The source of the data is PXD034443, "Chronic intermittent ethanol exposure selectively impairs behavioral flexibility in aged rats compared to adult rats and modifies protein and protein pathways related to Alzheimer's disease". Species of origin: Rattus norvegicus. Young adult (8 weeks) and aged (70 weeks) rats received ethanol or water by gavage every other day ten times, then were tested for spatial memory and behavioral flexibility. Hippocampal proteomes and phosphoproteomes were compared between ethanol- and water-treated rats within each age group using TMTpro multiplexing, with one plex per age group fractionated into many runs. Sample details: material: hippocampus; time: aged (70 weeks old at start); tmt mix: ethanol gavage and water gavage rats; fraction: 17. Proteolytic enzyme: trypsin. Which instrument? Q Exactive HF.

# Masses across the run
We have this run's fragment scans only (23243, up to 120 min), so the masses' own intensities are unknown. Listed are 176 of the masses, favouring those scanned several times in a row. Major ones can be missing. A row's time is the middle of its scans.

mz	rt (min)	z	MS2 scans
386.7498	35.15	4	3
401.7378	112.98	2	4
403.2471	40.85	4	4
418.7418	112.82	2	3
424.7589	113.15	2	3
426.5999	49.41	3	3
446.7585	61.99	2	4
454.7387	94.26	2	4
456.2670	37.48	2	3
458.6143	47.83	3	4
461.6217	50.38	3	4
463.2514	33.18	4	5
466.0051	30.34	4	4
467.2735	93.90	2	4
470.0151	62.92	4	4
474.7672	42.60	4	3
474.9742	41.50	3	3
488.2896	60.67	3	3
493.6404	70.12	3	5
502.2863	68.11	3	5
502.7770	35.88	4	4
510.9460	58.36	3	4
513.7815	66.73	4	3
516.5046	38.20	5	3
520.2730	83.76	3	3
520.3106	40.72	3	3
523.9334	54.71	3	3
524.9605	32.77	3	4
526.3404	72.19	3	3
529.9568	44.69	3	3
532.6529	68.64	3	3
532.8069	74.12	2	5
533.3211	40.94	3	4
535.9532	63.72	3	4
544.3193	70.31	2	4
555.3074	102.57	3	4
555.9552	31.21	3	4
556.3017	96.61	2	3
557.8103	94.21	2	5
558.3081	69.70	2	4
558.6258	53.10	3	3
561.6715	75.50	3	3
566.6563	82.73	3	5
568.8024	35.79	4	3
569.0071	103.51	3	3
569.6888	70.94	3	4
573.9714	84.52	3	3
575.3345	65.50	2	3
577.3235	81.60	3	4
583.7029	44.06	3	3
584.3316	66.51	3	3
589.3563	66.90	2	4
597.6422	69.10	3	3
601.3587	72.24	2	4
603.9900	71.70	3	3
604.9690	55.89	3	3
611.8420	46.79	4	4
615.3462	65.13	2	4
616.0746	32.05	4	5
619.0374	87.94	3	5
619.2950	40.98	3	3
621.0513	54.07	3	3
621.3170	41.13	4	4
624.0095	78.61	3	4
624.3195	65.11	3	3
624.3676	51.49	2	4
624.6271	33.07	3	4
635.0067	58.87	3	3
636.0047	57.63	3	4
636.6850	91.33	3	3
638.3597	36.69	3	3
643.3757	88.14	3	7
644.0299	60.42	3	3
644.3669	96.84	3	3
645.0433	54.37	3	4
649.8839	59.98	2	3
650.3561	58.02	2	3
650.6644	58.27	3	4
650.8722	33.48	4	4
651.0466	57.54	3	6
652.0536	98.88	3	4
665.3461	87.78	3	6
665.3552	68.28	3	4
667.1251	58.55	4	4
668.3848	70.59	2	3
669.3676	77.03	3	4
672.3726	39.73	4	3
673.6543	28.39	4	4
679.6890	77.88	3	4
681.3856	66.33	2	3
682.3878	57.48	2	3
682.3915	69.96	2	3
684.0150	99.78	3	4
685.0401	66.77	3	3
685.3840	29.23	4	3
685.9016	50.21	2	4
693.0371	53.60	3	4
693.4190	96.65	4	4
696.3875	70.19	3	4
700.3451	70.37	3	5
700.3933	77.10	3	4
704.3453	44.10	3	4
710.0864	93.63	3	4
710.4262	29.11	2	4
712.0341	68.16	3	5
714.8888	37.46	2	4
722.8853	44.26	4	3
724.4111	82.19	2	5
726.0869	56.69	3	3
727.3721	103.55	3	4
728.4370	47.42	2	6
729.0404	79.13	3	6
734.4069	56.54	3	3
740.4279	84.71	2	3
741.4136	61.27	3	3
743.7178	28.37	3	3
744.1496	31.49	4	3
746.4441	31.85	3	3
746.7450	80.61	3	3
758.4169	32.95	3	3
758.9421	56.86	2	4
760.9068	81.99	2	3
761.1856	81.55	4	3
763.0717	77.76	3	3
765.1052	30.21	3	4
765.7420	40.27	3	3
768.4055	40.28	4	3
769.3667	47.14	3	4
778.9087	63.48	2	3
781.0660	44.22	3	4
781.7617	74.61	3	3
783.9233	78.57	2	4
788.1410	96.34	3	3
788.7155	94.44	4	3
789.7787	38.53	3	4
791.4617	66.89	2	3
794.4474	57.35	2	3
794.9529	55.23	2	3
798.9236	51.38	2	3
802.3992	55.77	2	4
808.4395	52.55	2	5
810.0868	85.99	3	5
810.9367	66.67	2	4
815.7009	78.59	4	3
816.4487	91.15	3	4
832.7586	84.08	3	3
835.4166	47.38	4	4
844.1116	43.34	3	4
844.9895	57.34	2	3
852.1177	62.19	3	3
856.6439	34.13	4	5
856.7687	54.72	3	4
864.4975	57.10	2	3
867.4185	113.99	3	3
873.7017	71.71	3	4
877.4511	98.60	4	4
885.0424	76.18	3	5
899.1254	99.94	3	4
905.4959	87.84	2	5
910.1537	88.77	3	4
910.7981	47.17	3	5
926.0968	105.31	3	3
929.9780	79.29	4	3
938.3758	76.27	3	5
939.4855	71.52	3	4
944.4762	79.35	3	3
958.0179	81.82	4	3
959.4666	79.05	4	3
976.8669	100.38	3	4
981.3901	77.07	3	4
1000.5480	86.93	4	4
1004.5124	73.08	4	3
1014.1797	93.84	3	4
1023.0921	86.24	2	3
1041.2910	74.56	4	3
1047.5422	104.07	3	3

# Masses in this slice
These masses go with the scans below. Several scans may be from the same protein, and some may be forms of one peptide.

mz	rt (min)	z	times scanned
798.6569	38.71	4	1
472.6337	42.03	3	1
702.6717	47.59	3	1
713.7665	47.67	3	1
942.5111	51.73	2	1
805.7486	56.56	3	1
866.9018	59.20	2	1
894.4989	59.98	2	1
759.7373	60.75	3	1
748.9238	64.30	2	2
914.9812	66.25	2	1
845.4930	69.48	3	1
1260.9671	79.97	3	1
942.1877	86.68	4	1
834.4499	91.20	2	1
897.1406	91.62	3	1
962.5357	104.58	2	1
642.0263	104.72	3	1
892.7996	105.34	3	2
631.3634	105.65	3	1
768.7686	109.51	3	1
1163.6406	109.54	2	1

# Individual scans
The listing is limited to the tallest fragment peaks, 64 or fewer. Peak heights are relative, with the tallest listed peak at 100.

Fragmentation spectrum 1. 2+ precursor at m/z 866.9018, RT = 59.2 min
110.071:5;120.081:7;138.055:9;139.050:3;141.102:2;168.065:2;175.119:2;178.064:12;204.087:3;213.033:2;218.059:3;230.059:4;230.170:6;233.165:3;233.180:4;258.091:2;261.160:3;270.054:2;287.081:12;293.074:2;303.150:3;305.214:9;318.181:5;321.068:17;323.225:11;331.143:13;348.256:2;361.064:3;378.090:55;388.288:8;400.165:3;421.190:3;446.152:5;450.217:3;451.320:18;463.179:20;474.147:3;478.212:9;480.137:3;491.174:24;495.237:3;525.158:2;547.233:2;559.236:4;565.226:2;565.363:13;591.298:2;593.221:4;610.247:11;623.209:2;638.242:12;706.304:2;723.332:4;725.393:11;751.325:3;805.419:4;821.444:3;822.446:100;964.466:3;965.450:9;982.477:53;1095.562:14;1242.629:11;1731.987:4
Suggested sequence: C[Carbamidomethyl]C[Carbamidomethyl]GLFIC[Carbamidomethyl]PC[Carbamidomethyl]NK[TMTpro] (99%)
Annotated peaks:
120.081 imm(F)
218.059 int. C[Carbamidomethyl]G
233.165 int. LF-CO
258.091 int. C[Carbamidomethyl]P
261.160 int. LF
293.074 a(2)
305.214 tag ion
318.181 int. GLF
321.068 b(2)
331.143 int. C[Carbamidomethyl]GL
378.090 b(3)
421.190 int. FIC[Carbamidomethyl]
451.320 y(1)
463.179 a(4)
478.212 int. C[Carbamidomethyl]GLF
491.174 b(4)
565.363 y(2)
610.247 a(5)
638.242 b(5)
723.332 a(6)
725.393 y(3)
751.325 b(6)
805.419 y(4)-NH3
822.446 y(4)
965.450 y(5)-NH3
982.477 y(5)
1095.562 y(6)
1242.629 y(7)

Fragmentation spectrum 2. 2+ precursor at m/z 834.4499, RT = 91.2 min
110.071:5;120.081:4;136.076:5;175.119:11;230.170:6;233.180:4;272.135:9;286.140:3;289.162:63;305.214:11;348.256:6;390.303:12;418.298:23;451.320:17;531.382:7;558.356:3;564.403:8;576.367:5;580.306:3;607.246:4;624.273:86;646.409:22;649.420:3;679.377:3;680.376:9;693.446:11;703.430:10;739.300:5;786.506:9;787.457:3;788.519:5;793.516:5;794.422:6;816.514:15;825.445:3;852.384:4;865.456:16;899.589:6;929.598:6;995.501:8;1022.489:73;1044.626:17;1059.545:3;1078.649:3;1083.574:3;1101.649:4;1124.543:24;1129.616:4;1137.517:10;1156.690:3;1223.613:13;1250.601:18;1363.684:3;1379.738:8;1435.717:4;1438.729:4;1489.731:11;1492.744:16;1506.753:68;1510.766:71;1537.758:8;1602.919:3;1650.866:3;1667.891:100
Suggested sequence: [TMTpro]-ILDGLLDGYDNR (99%)
Annotated peaks:
136.076 imm(Y)
175.119 y(1)
272.135 y(2)-NH3
286.140 int. LDG
289.162 y(2)
305.214 tag ion
390.303 a(1)
418.298 b(1)
531.382 b(2)
607.246 y(5)-NH3
624.273 y(5)
646.409 b(3)
703.430 b(4)
739.300 y(6)
788.519 a(5)
816.514 b(5)
825.445 p-H2O²⁺
852.384 y(7)
929.598 b(6)
1022.489 y(9)
1044.626 b(7)
1101.649 b(8)
1137.517 y(10)
1250.601 y(11)
1379.738 b(10)
1667.891 p

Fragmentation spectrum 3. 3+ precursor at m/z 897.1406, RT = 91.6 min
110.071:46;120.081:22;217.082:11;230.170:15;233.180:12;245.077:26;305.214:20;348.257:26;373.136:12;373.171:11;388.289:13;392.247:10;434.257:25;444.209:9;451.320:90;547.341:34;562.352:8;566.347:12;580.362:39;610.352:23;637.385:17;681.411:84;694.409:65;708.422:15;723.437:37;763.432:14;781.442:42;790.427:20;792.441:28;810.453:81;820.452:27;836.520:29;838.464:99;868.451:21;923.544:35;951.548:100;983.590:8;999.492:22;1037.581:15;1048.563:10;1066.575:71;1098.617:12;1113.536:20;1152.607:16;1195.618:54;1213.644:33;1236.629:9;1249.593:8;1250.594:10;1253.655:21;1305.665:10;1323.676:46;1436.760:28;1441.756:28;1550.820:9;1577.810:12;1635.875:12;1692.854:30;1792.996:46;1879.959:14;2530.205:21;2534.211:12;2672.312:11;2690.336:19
Suggested sequence: [TMTpro]-ELFSGIDEQLTDNLETEK[TMTpro] (99%)
Annotated peaks:
120.081 imm(F)
217.082 int. TD
245.077 int. DE
305.214 tag ion
373.136 int. DEQ
373.171 int. SGID
434.257 b(1)
444.209 int. LTDN
451.320 y(1)
547.341 b(2)
562.352 y(2)-H2O
580.362 y(2)
681.411 y(3)
694.409 b(3)
763.432 b(4)-H2O
781.442 b(4)
792.441 y(4)-H2O
810.453 y(4)
820.452 b(5)-H2O
838.464 b(5)
923.544 y(5)
951.548 b(6)
1037.581 y(6)
1048.563 b(7)-H2O
1066.575 b(7)
1152.607 y(7)
1195.618 b(8)
1236.629 y(8)-NH3
1253.655 y(8)
1305.665 b(9)-H2O
1323.676 b(9)
1436.760 b(10)
1879.959 b(14)
Another precursor seems to contribute: [TMTpro]-SFALLFDDIDHNMC[Carbamidomethyl]AADK[TMTpro] [z=3] - y(2) 566.347, b(3) 610.352, y(3) 637.385, y(4) 708.422, b(4) 723.437, b(5) 836.520, y(5) 868.451, b(6) 983.590, y(6) 999.492, b(7) 1098.617, y(7) 1113.536, b(8) 1213.644, y(8) 1250.594, b(10) 1441.756, b(12) 1692.854

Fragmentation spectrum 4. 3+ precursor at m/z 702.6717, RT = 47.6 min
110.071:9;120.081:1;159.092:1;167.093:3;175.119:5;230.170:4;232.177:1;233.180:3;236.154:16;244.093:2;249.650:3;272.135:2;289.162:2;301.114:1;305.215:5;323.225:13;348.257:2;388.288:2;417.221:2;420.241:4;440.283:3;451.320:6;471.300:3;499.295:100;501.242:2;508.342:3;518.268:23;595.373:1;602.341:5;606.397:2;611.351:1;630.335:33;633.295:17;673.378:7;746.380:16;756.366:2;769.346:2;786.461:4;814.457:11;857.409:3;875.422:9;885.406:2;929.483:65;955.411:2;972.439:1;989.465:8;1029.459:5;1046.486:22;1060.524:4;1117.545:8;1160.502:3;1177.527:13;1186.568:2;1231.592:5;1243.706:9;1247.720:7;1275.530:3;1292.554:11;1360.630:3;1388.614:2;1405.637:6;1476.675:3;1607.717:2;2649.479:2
Suggested sequence: [TMTpro]-H[Carbamidomethyl]MALDMGNEIDTQNR (90%)
Annotated peaks:
110.071 imm(H)
175.119 y(1)
244.093 int. NE
272.135 y(2)-NH3
289.162 y(2)
301.114 int. GNE
305.215 tag ion
417.221 y(3)
471.300 a(1)
499.295 b(1)
501.242 y(4)-NH3
518.268 y(4)
602.341 a(2)
630.335 b(2)
633.295 y(5)
673.378 a(3)
746.380 y(6)
786.461 a(4)
814.457 b(4)
857.409 y(7)-H2O
875.422 y(7)
929.483 b(5)
972.439 y(8)-NH3
989.465 y(8)
1029.459 y(9)-NH3
1046.486 y(9)
1060.524 b(6)
1117.545 b(7)
1160.502 y(10)-NH3
1177.527 y(10)
1231.592 b(8)
1275.530 y(11)-NH3
1292.554 y(11)
1360.630 b(9)
1388.614 y(12)-NH3
1405.637 y(12)
1476.675 y(13)
1607.717 y(14)

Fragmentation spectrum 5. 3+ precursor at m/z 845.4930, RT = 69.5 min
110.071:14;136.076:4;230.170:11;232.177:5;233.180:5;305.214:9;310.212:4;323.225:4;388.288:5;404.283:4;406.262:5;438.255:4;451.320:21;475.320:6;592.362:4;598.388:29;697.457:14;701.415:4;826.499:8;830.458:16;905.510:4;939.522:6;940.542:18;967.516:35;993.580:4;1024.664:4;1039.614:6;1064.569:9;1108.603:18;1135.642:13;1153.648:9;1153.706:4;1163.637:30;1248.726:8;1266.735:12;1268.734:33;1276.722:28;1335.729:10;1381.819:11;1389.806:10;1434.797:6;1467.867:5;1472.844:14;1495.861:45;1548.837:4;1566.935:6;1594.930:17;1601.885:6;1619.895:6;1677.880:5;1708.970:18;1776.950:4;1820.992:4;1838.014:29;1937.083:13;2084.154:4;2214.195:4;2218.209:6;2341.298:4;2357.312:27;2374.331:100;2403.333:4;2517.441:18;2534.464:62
Suggested sequence: [TMTpro]-TSVK[TMTpro]EDLNVNEVFK[TMTpro] (99%)
Annotated peaks:
305.214 tag ion
406.262 b(1)
451.320 y(1)
592.362 b(3)
598.388 y(2)
697.457 y(3)
826.499 y(4)
940.542 y(5)
1024.664 b(4)
1039.614 y(6)
1135.642 y(7)-H2O
1153.648 y(7)
1153.706 b(5)
1248.726 y(8)-H2O
1266.735 y(8)
1268.734 b(6)
1381.819 b(7)
1467.867 a(8)
1495.861 b(8)
1566.935 a(9)
1594.930 b(9)
1708.970 b(10)
1820.992 b(11)-NH3
1838.014 b(11)
1937.083 b(12)
2084.154 b(13)
2534.464 p

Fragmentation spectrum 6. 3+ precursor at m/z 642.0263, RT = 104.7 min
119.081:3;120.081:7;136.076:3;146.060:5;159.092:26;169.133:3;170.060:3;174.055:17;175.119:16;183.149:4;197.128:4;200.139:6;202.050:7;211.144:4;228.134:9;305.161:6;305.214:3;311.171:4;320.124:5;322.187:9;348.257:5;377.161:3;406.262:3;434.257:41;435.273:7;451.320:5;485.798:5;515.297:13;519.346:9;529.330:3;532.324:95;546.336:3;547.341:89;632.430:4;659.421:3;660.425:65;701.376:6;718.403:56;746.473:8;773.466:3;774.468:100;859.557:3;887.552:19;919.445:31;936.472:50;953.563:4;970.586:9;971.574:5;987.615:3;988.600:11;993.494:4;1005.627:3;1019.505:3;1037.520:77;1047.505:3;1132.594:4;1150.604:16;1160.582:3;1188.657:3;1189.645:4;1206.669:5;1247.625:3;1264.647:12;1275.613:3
Suggested sequence: [TMTpro]-EILNLTW[Dioxidation]WPLFR (90%)
Annotated peaks:
120.081 imm(F)
159.092 imm(W)
175.119 y(1)
183.149 int. PL-CO
200.139 int. LN-CO
211.144 int. PL
228.134 int. LN
305.161 y(2)-NH3
305.214 tag ion
320.124 int. TW[Dioxidation]
322.187 y(2)
406.262 a(1)
434.257 b(1)
435.273 y(3)
515.297 y(4)-NH3
519.346 a(2)
529.330 b(2)-H2O
532.324 y(4)
547.341 b(2)
632.430 a(3)
660.425 b(3)
701.376 y(5)-NH3
718.403 y(5)
746.473 a(4)
774.468 b(4)
859.557 a(5)
887.552 b(5)
919.445 y(6)-NH3
936.472 y(6)
970.586 b(6)-H2O
971.574 b(6)-NH3
988.600 b(6)
1019.505 y(7)-H2O
1037.520 y(7)
1132.594 y(8)-H2O
1150.604 y(8)
1188.657 b(7)-H2O
1189.645 b(7)-NH3
1206.669 b(7)
1247.625 y(9)-NH3
1264.647 y(9)

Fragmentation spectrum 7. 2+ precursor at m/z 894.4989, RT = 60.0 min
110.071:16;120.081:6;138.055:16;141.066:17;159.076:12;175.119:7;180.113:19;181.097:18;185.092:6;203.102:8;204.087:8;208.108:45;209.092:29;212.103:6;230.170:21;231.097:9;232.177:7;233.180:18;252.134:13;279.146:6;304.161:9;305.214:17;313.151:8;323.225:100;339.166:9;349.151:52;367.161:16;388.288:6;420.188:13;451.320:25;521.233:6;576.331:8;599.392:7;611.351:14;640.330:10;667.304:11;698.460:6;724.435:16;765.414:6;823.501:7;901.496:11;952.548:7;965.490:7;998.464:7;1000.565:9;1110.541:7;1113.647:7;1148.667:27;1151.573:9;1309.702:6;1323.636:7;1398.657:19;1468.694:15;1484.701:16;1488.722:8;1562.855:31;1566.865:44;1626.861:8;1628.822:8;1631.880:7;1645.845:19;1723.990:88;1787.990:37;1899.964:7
Suggested sequence: [TMTpro]-M[Oxidation]STPVEVLC[Carbamidomethyl]K[TMTpro] (90%)
Annotated peaks:
305.214 tag ion
451.320 y(1)
576.331 b(3)-CH4SO
611.351 y(2)
640.330 b(3)
724.435 y(3)
823.501 y(4)
901.496 b(6)-CH4SO
952.548 y(5)
965.490 b(6)
1000.565 b(7)-CH4SO
1113.647 b(8)-CH4SO
1148.667 y(7)
1787.990 p

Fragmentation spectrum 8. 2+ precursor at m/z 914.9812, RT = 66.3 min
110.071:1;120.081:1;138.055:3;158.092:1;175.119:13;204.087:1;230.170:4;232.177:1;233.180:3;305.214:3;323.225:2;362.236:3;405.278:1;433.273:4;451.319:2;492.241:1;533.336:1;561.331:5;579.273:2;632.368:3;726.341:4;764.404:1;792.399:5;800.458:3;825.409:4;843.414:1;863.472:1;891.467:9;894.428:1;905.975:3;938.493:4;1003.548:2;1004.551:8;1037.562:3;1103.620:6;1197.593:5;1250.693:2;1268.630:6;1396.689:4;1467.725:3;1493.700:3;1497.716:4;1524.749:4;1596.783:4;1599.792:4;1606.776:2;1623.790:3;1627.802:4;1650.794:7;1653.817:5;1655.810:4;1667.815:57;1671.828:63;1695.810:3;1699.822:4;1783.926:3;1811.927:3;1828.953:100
Suggested sequence: [TMTpro]-GAQAC[Carbamidomethyl]VLVFSTTDR (99%)
Annotated peaks:
120.081 imm(F)
158.092 y(1)-NH3
175.119 y(1)
305.214 tag ion
362.236 b(1)
405.278 a(2)
433.273 b(2)
492.241 y(4)
533.336 a(3)
561.331 b(3)
579.273 y(5)
632.368 b(4)
726.341 y(6)
764.404 a(5)
792.399 b(5)
825.409 y(7)
863.472 a(6)
891.467 b(6)
905.975 p-H2O²⁺
938.493 y(8)
1004.551 b(7)
1037.562 y(9)
1103.620 b(8)
1197.593 y(10)
1250.693 b(9)
1268.630 y(11)
1396.689 y(12)
1467.725 y(13)
1828.953 p

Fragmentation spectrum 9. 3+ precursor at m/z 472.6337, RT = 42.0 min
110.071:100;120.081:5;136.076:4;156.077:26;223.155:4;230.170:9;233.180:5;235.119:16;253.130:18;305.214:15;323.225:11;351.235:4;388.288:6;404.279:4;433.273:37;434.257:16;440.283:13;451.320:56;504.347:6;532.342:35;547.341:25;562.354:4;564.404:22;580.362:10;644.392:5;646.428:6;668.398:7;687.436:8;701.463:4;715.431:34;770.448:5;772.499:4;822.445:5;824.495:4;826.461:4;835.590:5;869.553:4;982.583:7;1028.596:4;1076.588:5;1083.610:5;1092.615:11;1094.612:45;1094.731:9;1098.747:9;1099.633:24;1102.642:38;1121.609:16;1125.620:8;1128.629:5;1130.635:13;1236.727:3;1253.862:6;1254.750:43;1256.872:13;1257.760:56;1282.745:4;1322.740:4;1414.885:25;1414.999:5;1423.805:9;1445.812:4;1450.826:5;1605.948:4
Suggested sequence: [TMTpro]-EIPAHIK[TMTpro] (99%)
Annotated peaks:
110.071 imm(H)
305.214 tag ion
351.235 y(3)²⁺
434.257 b(1)
451.320 y(1)
547.341 b(2)
564.404 y(2)
644.392 b(3)
687.436 a(4)
701.463 y(3)
715.431 b(4)
772.499 y(4)
869.553 y(5)

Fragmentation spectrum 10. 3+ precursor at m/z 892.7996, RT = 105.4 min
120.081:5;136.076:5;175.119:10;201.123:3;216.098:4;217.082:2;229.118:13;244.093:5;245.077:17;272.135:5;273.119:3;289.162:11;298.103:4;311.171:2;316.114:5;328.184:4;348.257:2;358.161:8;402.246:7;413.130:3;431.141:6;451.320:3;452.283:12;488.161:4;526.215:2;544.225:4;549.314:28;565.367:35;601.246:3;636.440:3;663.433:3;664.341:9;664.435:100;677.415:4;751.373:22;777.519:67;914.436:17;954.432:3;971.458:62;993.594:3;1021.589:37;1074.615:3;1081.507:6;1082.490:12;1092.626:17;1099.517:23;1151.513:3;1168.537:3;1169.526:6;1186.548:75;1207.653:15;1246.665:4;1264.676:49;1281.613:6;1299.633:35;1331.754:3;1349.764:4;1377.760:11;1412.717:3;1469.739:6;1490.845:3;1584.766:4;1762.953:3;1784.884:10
Suggested sequence: [TMTpro]-FLVLDEADGLLSQGYSDFINR (99%)
Annotated peaks:
120.081 imm(F)
136.076 imm(Y)
175.119 y(1)
201.123 int. LS
216.098 int. SQ
217.082 int. DE-CO
229.118 int. LD
244.093 int. ADG
245.077 int. DE
272.135 y(2)-NH3
273.119 int. SQG
289.162 y(2)
298.103 int. DEA-H2O
316.114 int. DEA
328.184 int. VLD
358.161 int. LDE
402.246 y(3)
431.141 int. DEAD
452.283 b(1)
549.314 y(4)
565.367 b(2)
636.440 a(3)
664.341 y(5)
664.435 b(3)
751.373 y(6)
777.519 b(4)
914.436 y(7)
954.432 y(8)-NH3
971.458 y(8)
993.594 a(6)
1021.589 b(6)
1074.615 b(7)-H2O
1081.507 y(9)-H2O
1082.490 y(9)-NH3
1092.626 b(7)
1099.517 y(9)
1168.537 y(10)-H2O
1169.526 y(10)-NH3
1186.548 y(10)
1207.653 b(8)
1246.665 b(9)-H2O
1264.676 b(9)
1281.613 y(11)-H2O
1299.633 y(11)
1349.764 a(10)
1377.760 b(10)
1412.717 y(12)
1469.739 y(13)
1490.845 b(11)
1584.766 y(14)
1762.953 b(14)

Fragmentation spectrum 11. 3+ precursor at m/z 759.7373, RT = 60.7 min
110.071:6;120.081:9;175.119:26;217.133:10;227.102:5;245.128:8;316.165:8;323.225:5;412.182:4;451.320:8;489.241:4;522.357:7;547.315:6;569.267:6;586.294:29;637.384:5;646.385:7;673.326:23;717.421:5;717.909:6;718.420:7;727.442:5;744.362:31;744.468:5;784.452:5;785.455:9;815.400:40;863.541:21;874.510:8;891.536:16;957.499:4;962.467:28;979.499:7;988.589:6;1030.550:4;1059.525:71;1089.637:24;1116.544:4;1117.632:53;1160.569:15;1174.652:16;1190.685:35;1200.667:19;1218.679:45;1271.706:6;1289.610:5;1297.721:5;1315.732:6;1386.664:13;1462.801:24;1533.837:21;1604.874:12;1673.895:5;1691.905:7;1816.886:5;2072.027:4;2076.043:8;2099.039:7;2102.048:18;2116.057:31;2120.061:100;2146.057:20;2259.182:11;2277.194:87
Suggested sequence: [TMTpro]-RPVSFPETPFAASPAGADR (99%)
Annotated peaks:
120.081 imm(F)
175.119 y(1)
217.133 int. FP-CO
227.102 int. PE
245.128 int. FP
316.165 int. PFA
412.182 int. PAGAD
489.241 y(5)
569.267 y(6)-NH3
586.294 y(6)
673.326 y(7)
727.442 b(4)-NH3
744.362 y(8)
744.468 b(4)
815.400 y(9)
863.541 a(5)
874.510 b(5)-NH3
891.536 b(5)
962.467 y(10)
988.589 b(6)
1059.525 y(11)
1089.637 a(7)
1117.632 b(7)
1160.569 y(12)
1190.685 a(8)
1200.667 b(8)-H2O
1218.679 b(8)
1289.610 y(13)
1297.721 b(9)-H2O
1315.732 b(9)
1386.664 y(14)
1462.801 b(10)
1533.837 b(11)
1604.874 b(12)
1673.895 b(13)-H2O
1691.905 b(13)
1816.886 y(18)
2277.194 p

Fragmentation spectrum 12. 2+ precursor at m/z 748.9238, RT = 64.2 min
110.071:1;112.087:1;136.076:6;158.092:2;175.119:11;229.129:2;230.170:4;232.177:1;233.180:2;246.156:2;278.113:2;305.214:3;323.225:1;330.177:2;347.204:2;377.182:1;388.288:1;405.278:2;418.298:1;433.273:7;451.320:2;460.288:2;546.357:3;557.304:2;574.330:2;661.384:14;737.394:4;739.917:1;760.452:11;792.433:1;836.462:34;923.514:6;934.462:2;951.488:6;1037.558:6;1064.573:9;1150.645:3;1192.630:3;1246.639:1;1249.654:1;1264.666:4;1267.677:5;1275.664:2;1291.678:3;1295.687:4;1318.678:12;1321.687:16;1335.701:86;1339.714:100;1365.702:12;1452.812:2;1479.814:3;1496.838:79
Suggested sequence: [TMTpro]-QLDVYNLTAR (99%)
Annotated peaks:
112.087 imm(R-NH3)
136.076 imm(Y)
158.092 y(1)-NH3
175.119 y(1)
229.129 y(2)-NH3
246.156 y(2)
305.214 tag ion
330.177 y(3)-NH3
347.204 y(3)
377.182 int. VYN
405.278 a(1)
433.273 b(1)
460.288 y(4)
546.357 b(2)
557.304 y(5)-NH3
574.330 y(5)
661.384 b(3)
737.394 y(6)
739.917 p-H2O²⁺
760.452 b(4)
836.462 y(7)
923.514 b(5)
934.462 y(8)-NH3
951.488 y(8)
1037.558 b(6)
1064.573 y(9)
1150.645 b(7)
1496.838 p

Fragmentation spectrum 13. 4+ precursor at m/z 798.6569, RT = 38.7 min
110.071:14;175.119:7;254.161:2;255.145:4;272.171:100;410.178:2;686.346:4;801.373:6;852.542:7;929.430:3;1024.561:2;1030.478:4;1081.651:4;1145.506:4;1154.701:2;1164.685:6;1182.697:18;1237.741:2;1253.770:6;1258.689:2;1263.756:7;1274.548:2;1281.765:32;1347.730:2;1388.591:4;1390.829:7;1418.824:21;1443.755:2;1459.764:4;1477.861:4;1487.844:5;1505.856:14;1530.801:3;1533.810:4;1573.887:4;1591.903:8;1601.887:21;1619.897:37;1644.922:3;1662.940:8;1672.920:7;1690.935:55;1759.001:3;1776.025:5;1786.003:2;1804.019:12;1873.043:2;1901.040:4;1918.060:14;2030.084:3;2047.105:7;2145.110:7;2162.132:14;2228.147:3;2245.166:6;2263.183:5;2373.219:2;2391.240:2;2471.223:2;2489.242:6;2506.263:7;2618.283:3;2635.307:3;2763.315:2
Suggested sequence: [TMTpro]-K[TMTpro]DTQTVHSNALNEDTQDELGDPR (99%)
Annotated peaks:
110.071 imm(H)
175.119 y(1)
254.161 y(2)-H2O
255.145 y(2)-NH3
272.171 y(2)
410.178 int. HSNA
686.346 y(6)
801.373 y(7)
852.542 b(2)
929.430 y(8)
1030.478 y(9)
1081.651 b(4)
1145.506 y(10)
1154.701 a(5)
1164.685 b(5)-H2O
1182.697 b(5)
1253.770 a(6)
1263.756 b(6)-H2O
1274.548 y(11)
1281.765 b(6)
1388.591 y(12)
1390.829 a(7)
1418.824 b(7)
1477.861 a(8)
1487.844 b(8)-H2O
1505.856 b(8)
1591.903 a(9)
1601.887 b(9)-H2O
1619.897 b(9)
1662.940 a(10)
1672.920 b(10)-H2O
1690.935 b(10)
1776.025 a(11)
1786.003 b(11)-H2O
1804.019 b(11)
1901.040 b(12)-NH3
1918.060 b(12)
2030.084 b(13)-NH3
2047.105 b(13)
2145.110 b(14)-NH3
2162.132 b(14)
2245.166 b(15)-H2O
2263.183 b(15)
2373.219 b(16)-H2O
2391.240 b(16)
2489.242 b(17)-NH3
2506.263 b(17)
2618.283 b(18)-NH3
2635.307 b(18)

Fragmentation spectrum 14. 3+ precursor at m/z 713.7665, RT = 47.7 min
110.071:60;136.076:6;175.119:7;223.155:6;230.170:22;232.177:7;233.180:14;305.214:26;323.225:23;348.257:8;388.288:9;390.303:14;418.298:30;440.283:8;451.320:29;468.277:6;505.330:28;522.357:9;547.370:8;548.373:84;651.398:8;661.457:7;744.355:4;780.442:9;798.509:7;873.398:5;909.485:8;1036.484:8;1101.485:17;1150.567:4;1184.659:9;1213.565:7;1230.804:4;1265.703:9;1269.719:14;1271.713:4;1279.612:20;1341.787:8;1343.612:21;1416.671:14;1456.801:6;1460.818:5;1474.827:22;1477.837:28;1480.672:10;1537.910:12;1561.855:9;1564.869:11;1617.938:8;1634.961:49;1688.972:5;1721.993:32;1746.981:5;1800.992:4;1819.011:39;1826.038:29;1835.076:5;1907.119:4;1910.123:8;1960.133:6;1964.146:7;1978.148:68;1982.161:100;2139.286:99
Suggested sequence: [TMTpro]-ISPPVK[TMTpro]EEEAK[TMTpro] (99%)
Annotated peaks:
305.214 tag ion
390.303 a(1)
418.298 b(1)
451.320 y(1)
505.330 b(2)
522.357 y(2)
651.398 y(3)
780.442 y(4)
798.509 b(5)
909.485 y(5)
1230.804 b(6)
1341.787 y(6)
1537.910 y(8)
1617.938 b(9)
1634.961 y(9)
1688.972 b(10)
1721.993 y(10)
2139.286 p

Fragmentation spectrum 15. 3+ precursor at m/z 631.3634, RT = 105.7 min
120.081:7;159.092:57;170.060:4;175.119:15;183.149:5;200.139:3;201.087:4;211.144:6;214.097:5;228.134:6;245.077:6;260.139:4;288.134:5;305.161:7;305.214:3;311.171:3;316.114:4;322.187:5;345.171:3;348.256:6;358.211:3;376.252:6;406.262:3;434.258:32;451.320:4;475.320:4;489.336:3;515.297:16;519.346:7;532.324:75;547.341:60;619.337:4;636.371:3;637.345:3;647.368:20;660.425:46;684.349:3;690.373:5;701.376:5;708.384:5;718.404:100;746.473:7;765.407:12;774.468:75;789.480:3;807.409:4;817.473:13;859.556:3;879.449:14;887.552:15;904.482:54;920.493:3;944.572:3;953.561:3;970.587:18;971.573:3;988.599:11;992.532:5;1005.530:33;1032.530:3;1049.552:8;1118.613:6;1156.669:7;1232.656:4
Compared with scan 6, this peptide measures about 31.99 Da lighter. Recurring here: scan 6's b(3), b(4), b(5), b(6), y(1), y(2), y(4) and y(5). Shifted by that mass: that scan's y(6) to 904.482, y(7) to 1005.530, y(8) to 1118.613, y(9) to 1232.656.
Suggested sequence: [TMTpro]-EILNLTWWPLFR (99%)
Annotated peaks:
120.081 imm(F)
159.092 imm(W)
175.119 y(1)
183.149 int. PL-CO
200.139 int. LN-CO
211.144 int. PL
228.134 int. LN
260.139 int. TW-CO
288.134 int. TW
305.161 y(2)-NH3
305.214 tag ion
322.187 y(2)
358.211 int. PLF
406.262 a(1)
434.258 b(1)
515.297 y(4)-NH3
519.346 a(2)
532.324 y(4)
547.341 b(2)
660.425 b(3)
701.376 y(5)-NH3
718.404 y(5)
746.473 a(4)
774.468 b(4)
859.556 a(5)
887.552 b(5)
904.482 y(6)
970.587 b(6)-H2O
971.573 b(6)-NH3
988.599 b(6)
1005.530 y(7)
1118.613 y(8)
1156.669 b(7)-H2O
1232.656 y(9)

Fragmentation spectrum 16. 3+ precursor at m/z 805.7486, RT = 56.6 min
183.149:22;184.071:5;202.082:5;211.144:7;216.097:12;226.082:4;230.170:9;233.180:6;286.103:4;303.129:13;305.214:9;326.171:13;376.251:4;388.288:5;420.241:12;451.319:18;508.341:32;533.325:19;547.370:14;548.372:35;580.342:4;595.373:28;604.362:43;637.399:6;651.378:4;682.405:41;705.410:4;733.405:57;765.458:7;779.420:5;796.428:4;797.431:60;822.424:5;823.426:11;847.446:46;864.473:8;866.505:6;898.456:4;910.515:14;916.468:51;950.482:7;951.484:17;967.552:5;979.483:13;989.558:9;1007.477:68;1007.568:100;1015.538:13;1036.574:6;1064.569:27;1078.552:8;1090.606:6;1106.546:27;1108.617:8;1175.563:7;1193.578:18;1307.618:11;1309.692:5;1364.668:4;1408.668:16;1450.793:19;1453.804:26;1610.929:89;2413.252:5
Suggested sequence: [TMTpro]-DLAENC[Carbamidomethyl]VSNTPIDSSGK[TMTpro] (99%)
Annotated peaks:
183.149 int. PI-CO
184.071 int. SN-H2O
202.082 int. SN
211.144 int. PI
216.097 int. NT
303.129 int. SNT
305.214 tag ion
326.171 int. PID
420.241 b(1)
451.319 y(1)
508.341 y(2)
533.325 b(2)
595.373 y(3)
604.362 b(3)
682.405 y(4)
705.410 a(4)
733.405 b(4)
779.420 y(5)-H2O
797.431 y(5)
847.446 b(5)
910.515 y(6)
979.483 a(6)
989.558 y(7)-H2O
1007.477 b(6)
1007.568 y(7)
1078.552 a(7)
1090.606 y(8)-H2O
1106.546 b(7)
1108.617 y(8)
1175.563 b(8)-H2O
1193.578 b(8)
1307.618 b(9)
1309.692 y(10)
1408.668 b(10)
Another precursor seems to contribute: [TMTpro]-AGFAGDQIPK[TMTpro] [z=2] - y(2) 548.372, b(3) 580.342, b(4) 651.378, b(6) 823.426, b(7) 951.484, b(8) 1064.569

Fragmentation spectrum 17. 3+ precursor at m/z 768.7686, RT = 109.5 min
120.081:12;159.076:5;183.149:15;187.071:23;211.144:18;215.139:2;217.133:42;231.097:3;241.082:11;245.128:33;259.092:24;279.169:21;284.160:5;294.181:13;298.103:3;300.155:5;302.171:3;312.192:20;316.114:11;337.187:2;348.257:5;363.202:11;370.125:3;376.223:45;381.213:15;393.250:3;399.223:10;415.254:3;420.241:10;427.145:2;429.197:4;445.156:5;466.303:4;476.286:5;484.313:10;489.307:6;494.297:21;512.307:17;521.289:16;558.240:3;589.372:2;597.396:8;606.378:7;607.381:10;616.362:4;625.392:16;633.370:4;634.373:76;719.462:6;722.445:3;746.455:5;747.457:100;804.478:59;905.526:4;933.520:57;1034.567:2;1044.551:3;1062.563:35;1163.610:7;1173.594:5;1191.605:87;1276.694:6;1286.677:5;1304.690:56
Suggested sequence: [TMTpro]-DTLLGEEELPLTSLLPFL (99%)
Annotated peaks:
120.081 imm(F)
159.076 int. GE-CO
183.149 int. LP-CO
187.071 int. GE
211.144 int. LP
215.139 int. TL
217.133 int. PF-CO
231.097 int. EE-CO
241.082 int. EE-H2O
245.128 int. PF
259.092 int. EE
279.169 y(2)
284.160 int. LTS-H2O
294.181 int. PLT-H2O
298.103 int. GEE-H2O
300.155 int. LGE
302.171 int. LTS
312.192 int. PLT
316.114 int. GEE
376.223 y(3)
399.223 int. PLTS
415.254 int. LTSL
420.241 b(1)
429.197 int. LGEE
445.156 int. GEEE
489.307 y(4)
512.307 int. PLTSL
521.289 b(2)
606.378 a(3)
616.362 b(3)-H2O
625.392 int. PLTSLL
634.373 b(3)
719.462 a(4)
747.457 b(4)
804.478 b(5)
905.526 a(6)
933.520 b(6)
1034.567 a(7)
1044.551 b(7)-H2O
1062.563 b(7)
1163.610 a(8)
1173.594 b(8)-H2O
1191.605 b(8)
1276.694 a(9)
1286.677 b(9)-H2O
1304.690 b(9)

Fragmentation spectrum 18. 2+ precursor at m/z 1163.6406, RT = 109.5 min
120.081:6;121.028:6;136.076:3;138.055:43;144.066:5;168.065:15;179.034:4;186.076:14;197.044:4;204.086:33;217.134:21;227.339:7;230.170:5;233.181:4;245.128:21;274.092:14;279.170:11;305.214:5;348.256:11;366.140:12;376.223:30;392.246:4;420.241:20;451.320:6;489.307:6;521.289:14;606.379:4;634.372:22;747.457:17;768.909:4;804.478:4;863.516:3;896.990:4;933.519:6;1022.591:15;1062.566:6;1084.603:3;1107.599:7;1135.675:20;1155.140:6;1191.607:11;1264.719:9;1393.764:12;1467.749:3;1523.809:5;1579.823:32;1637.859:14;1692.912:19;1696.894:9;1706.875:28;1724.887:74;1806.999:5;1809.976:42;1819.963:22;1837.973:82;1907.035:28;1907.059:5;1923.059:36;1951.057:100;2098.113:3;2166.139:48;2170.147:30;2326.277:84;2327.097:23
Suggested sequence: unassigned

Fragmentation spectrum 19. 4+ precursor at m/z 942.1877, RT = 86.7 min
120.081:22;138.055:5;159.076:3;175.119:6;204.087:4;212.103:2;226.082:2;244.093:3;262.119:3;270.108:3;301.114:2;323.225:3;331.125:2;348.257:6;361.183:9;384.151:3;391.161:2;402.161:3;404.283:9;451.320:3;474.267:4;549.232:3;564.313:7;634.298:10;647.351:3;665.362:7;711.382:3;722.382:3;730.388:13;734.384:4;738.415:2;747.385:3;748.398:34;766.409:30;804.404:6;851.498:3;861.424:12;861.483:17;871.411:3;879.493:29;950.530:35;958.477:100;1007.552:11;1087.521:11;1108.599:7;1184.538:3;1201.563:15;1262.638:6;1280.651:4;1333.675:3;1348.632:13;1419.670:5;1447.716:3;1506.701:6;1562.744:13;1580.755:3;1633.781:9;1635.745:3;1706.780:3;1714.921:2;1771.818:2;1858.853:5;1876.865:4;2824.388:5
Suggested sequence: [TMTpro]-VC[Carbamidomethyl]TTLAGTGDANDASSSFAESAFNEPGGLC[Carbamidomethyl]IGER (99%)
Annotated peaks:
120.081 imm(F)
159.076 int. GT
175.119 y(1)
212.103 int. PGG
226.082 int. NE-H2O
244.093 int. NE
262.119 int. FN
301.114 int. DAN
331.125 int. GTGD
361.183 y(3)
391.161 int. FNE
404.283 b(1)
474.267 y(4)
564.313 b(2)
634.298 y(5)
647.351 b(3)-H2O
665.362 b(3)
738.415 a(4)
747.385 y(6)
748.398 b(4)-H2O
766.409 b(4)
804.404 y(7)
851.498 a(5)
861.424 y(8)
861.483 b(5)-H2O
879.493 b(5)
950.530 b(6)
958.477 y(9)
1007.552 b(7)
1087.521 y(10)
1108.599 b(8)
1184.538 y(11)-NH3
1201.563 y(11)
1262.638 b(10)-H2O
1280.651 b(10)
1333.675 b(11)-H2O
1348.632 y(12)
1419.670 y(13)
1447.716 b(12)-H2O
1506.701 y(14)
1562.744 b(13)-H2O
1580.755 b(13)
1633.781 b(14)-H2O
1635.745 y(15)
1706.780 y(16)

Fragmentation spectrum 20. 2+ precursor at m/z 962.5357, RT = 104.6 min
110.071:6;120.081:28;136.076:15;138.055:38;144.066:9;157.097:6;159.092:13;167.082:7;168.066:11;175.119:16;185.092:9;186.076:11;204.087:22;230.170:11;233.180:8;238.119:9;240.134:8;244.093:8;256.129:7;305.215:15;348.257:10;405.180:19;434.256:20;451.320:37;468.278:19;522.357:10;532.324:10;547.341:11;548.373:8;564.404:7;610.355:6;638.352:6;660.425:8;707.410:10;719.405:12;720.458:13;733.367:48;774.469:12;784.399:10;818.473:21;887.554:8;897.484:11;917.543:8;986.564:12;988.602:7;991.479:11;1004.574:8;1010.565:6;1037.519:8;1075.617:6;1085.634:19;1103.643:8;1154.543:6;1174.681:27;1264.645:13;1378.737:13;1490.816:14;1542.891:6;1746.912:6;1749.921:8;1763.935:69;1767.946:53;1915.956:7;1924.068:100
The same neutral mass as scan 6, at another charge and at about the same time. A modification may sit on another residue here, which would move the fragments between the two sites. Shared peaks include scan 6's b(3), b(4), b(5), b(6), y(1), y(4), y(7) and y(9).
Suggested sequence: [TMTpro]-EILNLTWW[Dioxidation]PLFR (90%)
Annotated peaks:
120.081 imm(F)
159.092 imm(W)
175.119 y(1)
305.215 tag ion
434.256 b(1)
532.324 y(4)
547.341 b(2)
660.425 b(3)
733.367 y(5)-NH3
774.469 b(4)
887.554 b(5)
988.602 b(6)
1037.519 y(7)
1174.681 b(7)
1264.645 y(9)
1490.816 y(11)
1924.068 p

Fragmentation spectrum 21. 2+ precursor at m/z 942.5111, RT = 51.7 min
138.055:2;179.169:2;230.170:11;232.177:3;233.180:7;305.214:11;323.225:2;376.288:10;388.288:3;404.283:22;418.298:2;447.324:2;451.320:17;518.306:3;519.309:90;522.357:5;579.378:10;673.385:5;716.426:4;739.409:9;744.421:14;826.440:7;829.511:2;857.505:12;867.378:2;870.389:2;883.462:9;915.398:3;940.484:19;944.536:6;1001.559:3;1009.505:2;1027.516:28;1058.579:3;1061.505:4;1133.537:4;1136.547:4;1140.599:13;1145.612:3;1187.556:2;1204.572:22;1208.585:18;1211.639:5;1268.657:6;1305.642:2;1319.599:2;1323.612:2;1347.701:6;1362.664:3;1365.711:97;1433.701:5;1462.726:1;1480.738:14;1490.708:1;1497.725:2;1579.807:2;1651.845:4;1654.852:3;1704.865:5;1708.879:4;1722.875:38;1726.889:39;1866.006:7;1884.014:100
Suggested sequence: [TMTpro]-VDPGALSGGSC[Carbamidomethyl]GAK[TMTpro] (99%)
Annotated peaks:
305.214 tag ion
376.288 a(1)
404.283 b(1)
451.320 y(1)
519.309 b(2)
522.357 y(2)
579.378 y(3)
673.385 b(4)
716.426 a(5)
739.409 y(4)
744.421 b(5)
826.440 y(5)
829.511 a(6)
857.505 b(6)
883.462 y(6)
940.484 y(7)
944.536 b(7)
1001.559 b(8)
1009.505 y(8)-H2O
1027.516 y(8)
1058.579 b(9)
1140.599 y(9)
1145.612 b(10)
1211.639 y(10)
1268.657 y(11)
1305.642 b(11)
1347.701 y(12)-H2O
1362.664 b(12)
1365.711 y(12)
1433.701 b(13)
1462.726 y(13)-H2O
1480.738 y(13)
1884.014 p

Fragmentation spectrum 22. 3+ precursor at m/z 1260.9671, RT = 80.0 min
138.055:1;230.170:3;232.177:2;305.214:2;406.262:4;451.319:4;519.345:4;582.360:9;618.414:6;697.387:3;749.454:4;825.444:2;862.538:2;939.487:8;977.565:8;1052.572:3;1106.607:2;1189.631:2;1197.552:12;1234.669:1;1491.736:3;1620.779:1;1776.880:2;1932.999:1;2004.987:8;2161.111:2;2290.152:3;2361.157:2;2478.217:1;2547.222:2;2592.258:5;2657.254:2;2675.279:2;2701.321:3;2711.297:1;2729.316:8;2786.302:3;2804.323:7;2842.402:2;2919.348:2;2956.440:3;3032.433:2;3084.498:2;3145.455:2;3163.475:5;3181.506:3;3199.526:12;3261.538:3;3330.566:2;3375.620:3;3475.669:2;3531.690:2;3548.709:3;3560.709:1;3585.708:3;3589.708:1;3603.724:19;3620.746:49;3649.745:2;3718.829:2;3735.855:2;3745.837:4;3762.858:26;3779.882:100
Suggested sequence: [TMTpro]-TLVMLDEQGEQLDRVEEGMNHINQDMK[TMTpro] (99%)
Annotated peaks:
305.214 tag ion
406.262 b(1)
451.319 y(1)
519.345 b(2)
582.360 y(2)
618.414 b(3)
697.387 y(3)
749.454 b(4)
825.444 y(4)
862.538 b(5)
939.487 y(5)
977.565 b(6)
1052.572 y(6)
1106.607 b(7)
1189.631 y(7)
1234.669 b(8)
1491.736 y(10)
1620.779 y(11)
1932.999 b(14)
2004.987 y(14)
2161.111 b(16)
2290.152 b(17)
2361.157 y(17)
2478.217 b(19)
2547.222 y(19)
2592.258 b(20)
2657.254 y(20)-H2O
2675.279 y(20)
2701.321 a(21)
2711.297 b(21)-H2O
2729.316 b(21)
2786.302 y(21)-H2O
2804.323 y(21)
2842.402 b(22)
2919.348 y(22)
2956.440 b(23)
3032.433 y(23)
3084.498 b(24)
3145.455 y(24)-H2O
3163.475 y(24)
3181.506 b(25)-H2O
3199.526 b(25)
3330.566 b(26)
3375.620 y(26)

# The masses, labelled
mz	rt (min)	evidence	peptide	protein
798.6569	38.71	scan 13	[TMTpro]-K[TMTpro]DTQTVHSNALNEDTQDELGDPR	Lrpap1
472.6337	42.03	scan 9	[TMTpro]-EIPAHIK[TMTpro]	Ddx1
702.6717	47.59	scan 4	[TMTpro]-H[Carbamidomethyl]MALDMGNEIDTQNR	Snap25
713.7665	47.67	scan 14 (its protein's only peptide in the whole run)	[TMTpro]-ISPPVK[TMTpro]EEEAK[TMTpro]	Zc3h14 (rests on one peptide)
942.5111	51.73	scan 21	[TMTpro]-VDPGALSGGSC[Carbamidomethyl]GAK[TMTpro]	Sipa1l3
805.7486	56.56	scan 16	[TMTpro]-DLAENC[Carbamidomethyl]VSNTPIDSSGK[TMTpro]	Sipa1l3
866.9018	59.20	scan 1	C[Carbamidomethyl]C[Carbamidomethyl]GLFIC[Carbamidomethyl]PC[Carbamidomethyl]NK[TMTpro]	a variant or close relative of Snap25
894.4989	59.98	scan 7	[TMTpro]-M[Oxidation]STPVEVLC[Carbamidomethyl]K[TMTpro]	Csnk1a1
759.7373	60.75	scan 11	[TMTpro]-RPVSFPETPFAASPAGADR	Sipa1l3
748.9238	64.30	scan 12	[TMTpro]-QLDVYNLTAR	Kinesin-like protein (A6HED4)
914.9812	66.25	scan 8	[TMTpro]-GAQAC[Carbamidomethyl]VLVFSTTDR	Rab23
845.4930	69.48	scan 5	[TMTpro]-TSVK[TMTpro]EDLNVNEVFK[TMTpro]	Rab23
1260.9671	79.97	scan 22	[TMTpro]-TLVMLDEQGEQLDRVEEGMNHINQDMK[TMTpro]	a variant or close relative of Snap25
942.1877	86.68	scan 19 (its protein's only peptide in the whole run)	[TMTpro]-VC[Carbamidomethyl]TTLAGTGDANDASSSFAESAFNEPGGLC[Carbamidomethyl]IGER	Nhlrc2 (rests on one peptide)
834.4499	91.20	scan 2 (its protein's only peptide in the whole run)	[TMTpro]-ILDGLLDGYDNR	Gabra5 (rests on one peptide)
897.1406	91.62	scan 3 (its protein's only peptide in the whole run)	[TMTpro]-ELFSGIDEQLTDNLETEK[TMTpro]	Necab3 (rests on one peptide)
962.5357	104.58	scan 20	[TMTpro]-EILNLTWW[Dioxidation]PLFR	Slc24a2 (or a close relative)
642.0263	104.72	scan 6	[TMTpro]-EILNLTW[Dioxidation]WPLFR	Slc24a2 (or a close relative)
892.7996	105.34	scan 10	[TMTpro]-FLVLDEADGLLSQGYSDFINR	Ddx1
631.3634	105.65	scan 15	[TMTpro]-EILNLTWWPLFR	Slc24a2 (or a close relative)
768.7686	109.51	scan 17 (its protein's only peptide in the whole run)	[TMTpro]-DTLLGEEELPLTSLLPFL	C2cd4c (rests on one peptide)
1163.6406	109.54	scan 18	no label	-

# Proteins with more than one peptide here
- Scans 1, 4 and 22: 3 peptides of Synaptosomal-associated protein 25 (Snap25, P60881) or of its close relatives.
- Scans 5 and 8: 2 peptides of Ras-related protein Rab-23 (Rab23, D3ZRM5). These scans cover residues 81-94 and 150-163 of its 237 residues.
- Scans 9 and 10: 2 peptides of ATP-dependent RNA helicase DDX1 (Ddx1, Q641Y8). These scans cover residues 217-223 and 366-386 of its 740 residues.
- Scans 11, 16 and 21: 3 peptides of Signal-induced proliferation-associated 1 like 3 (Sipa1l3, F1LYG2). These scans cover residues 238-251, 821-837 and 1126-1144 of its 1776 residues.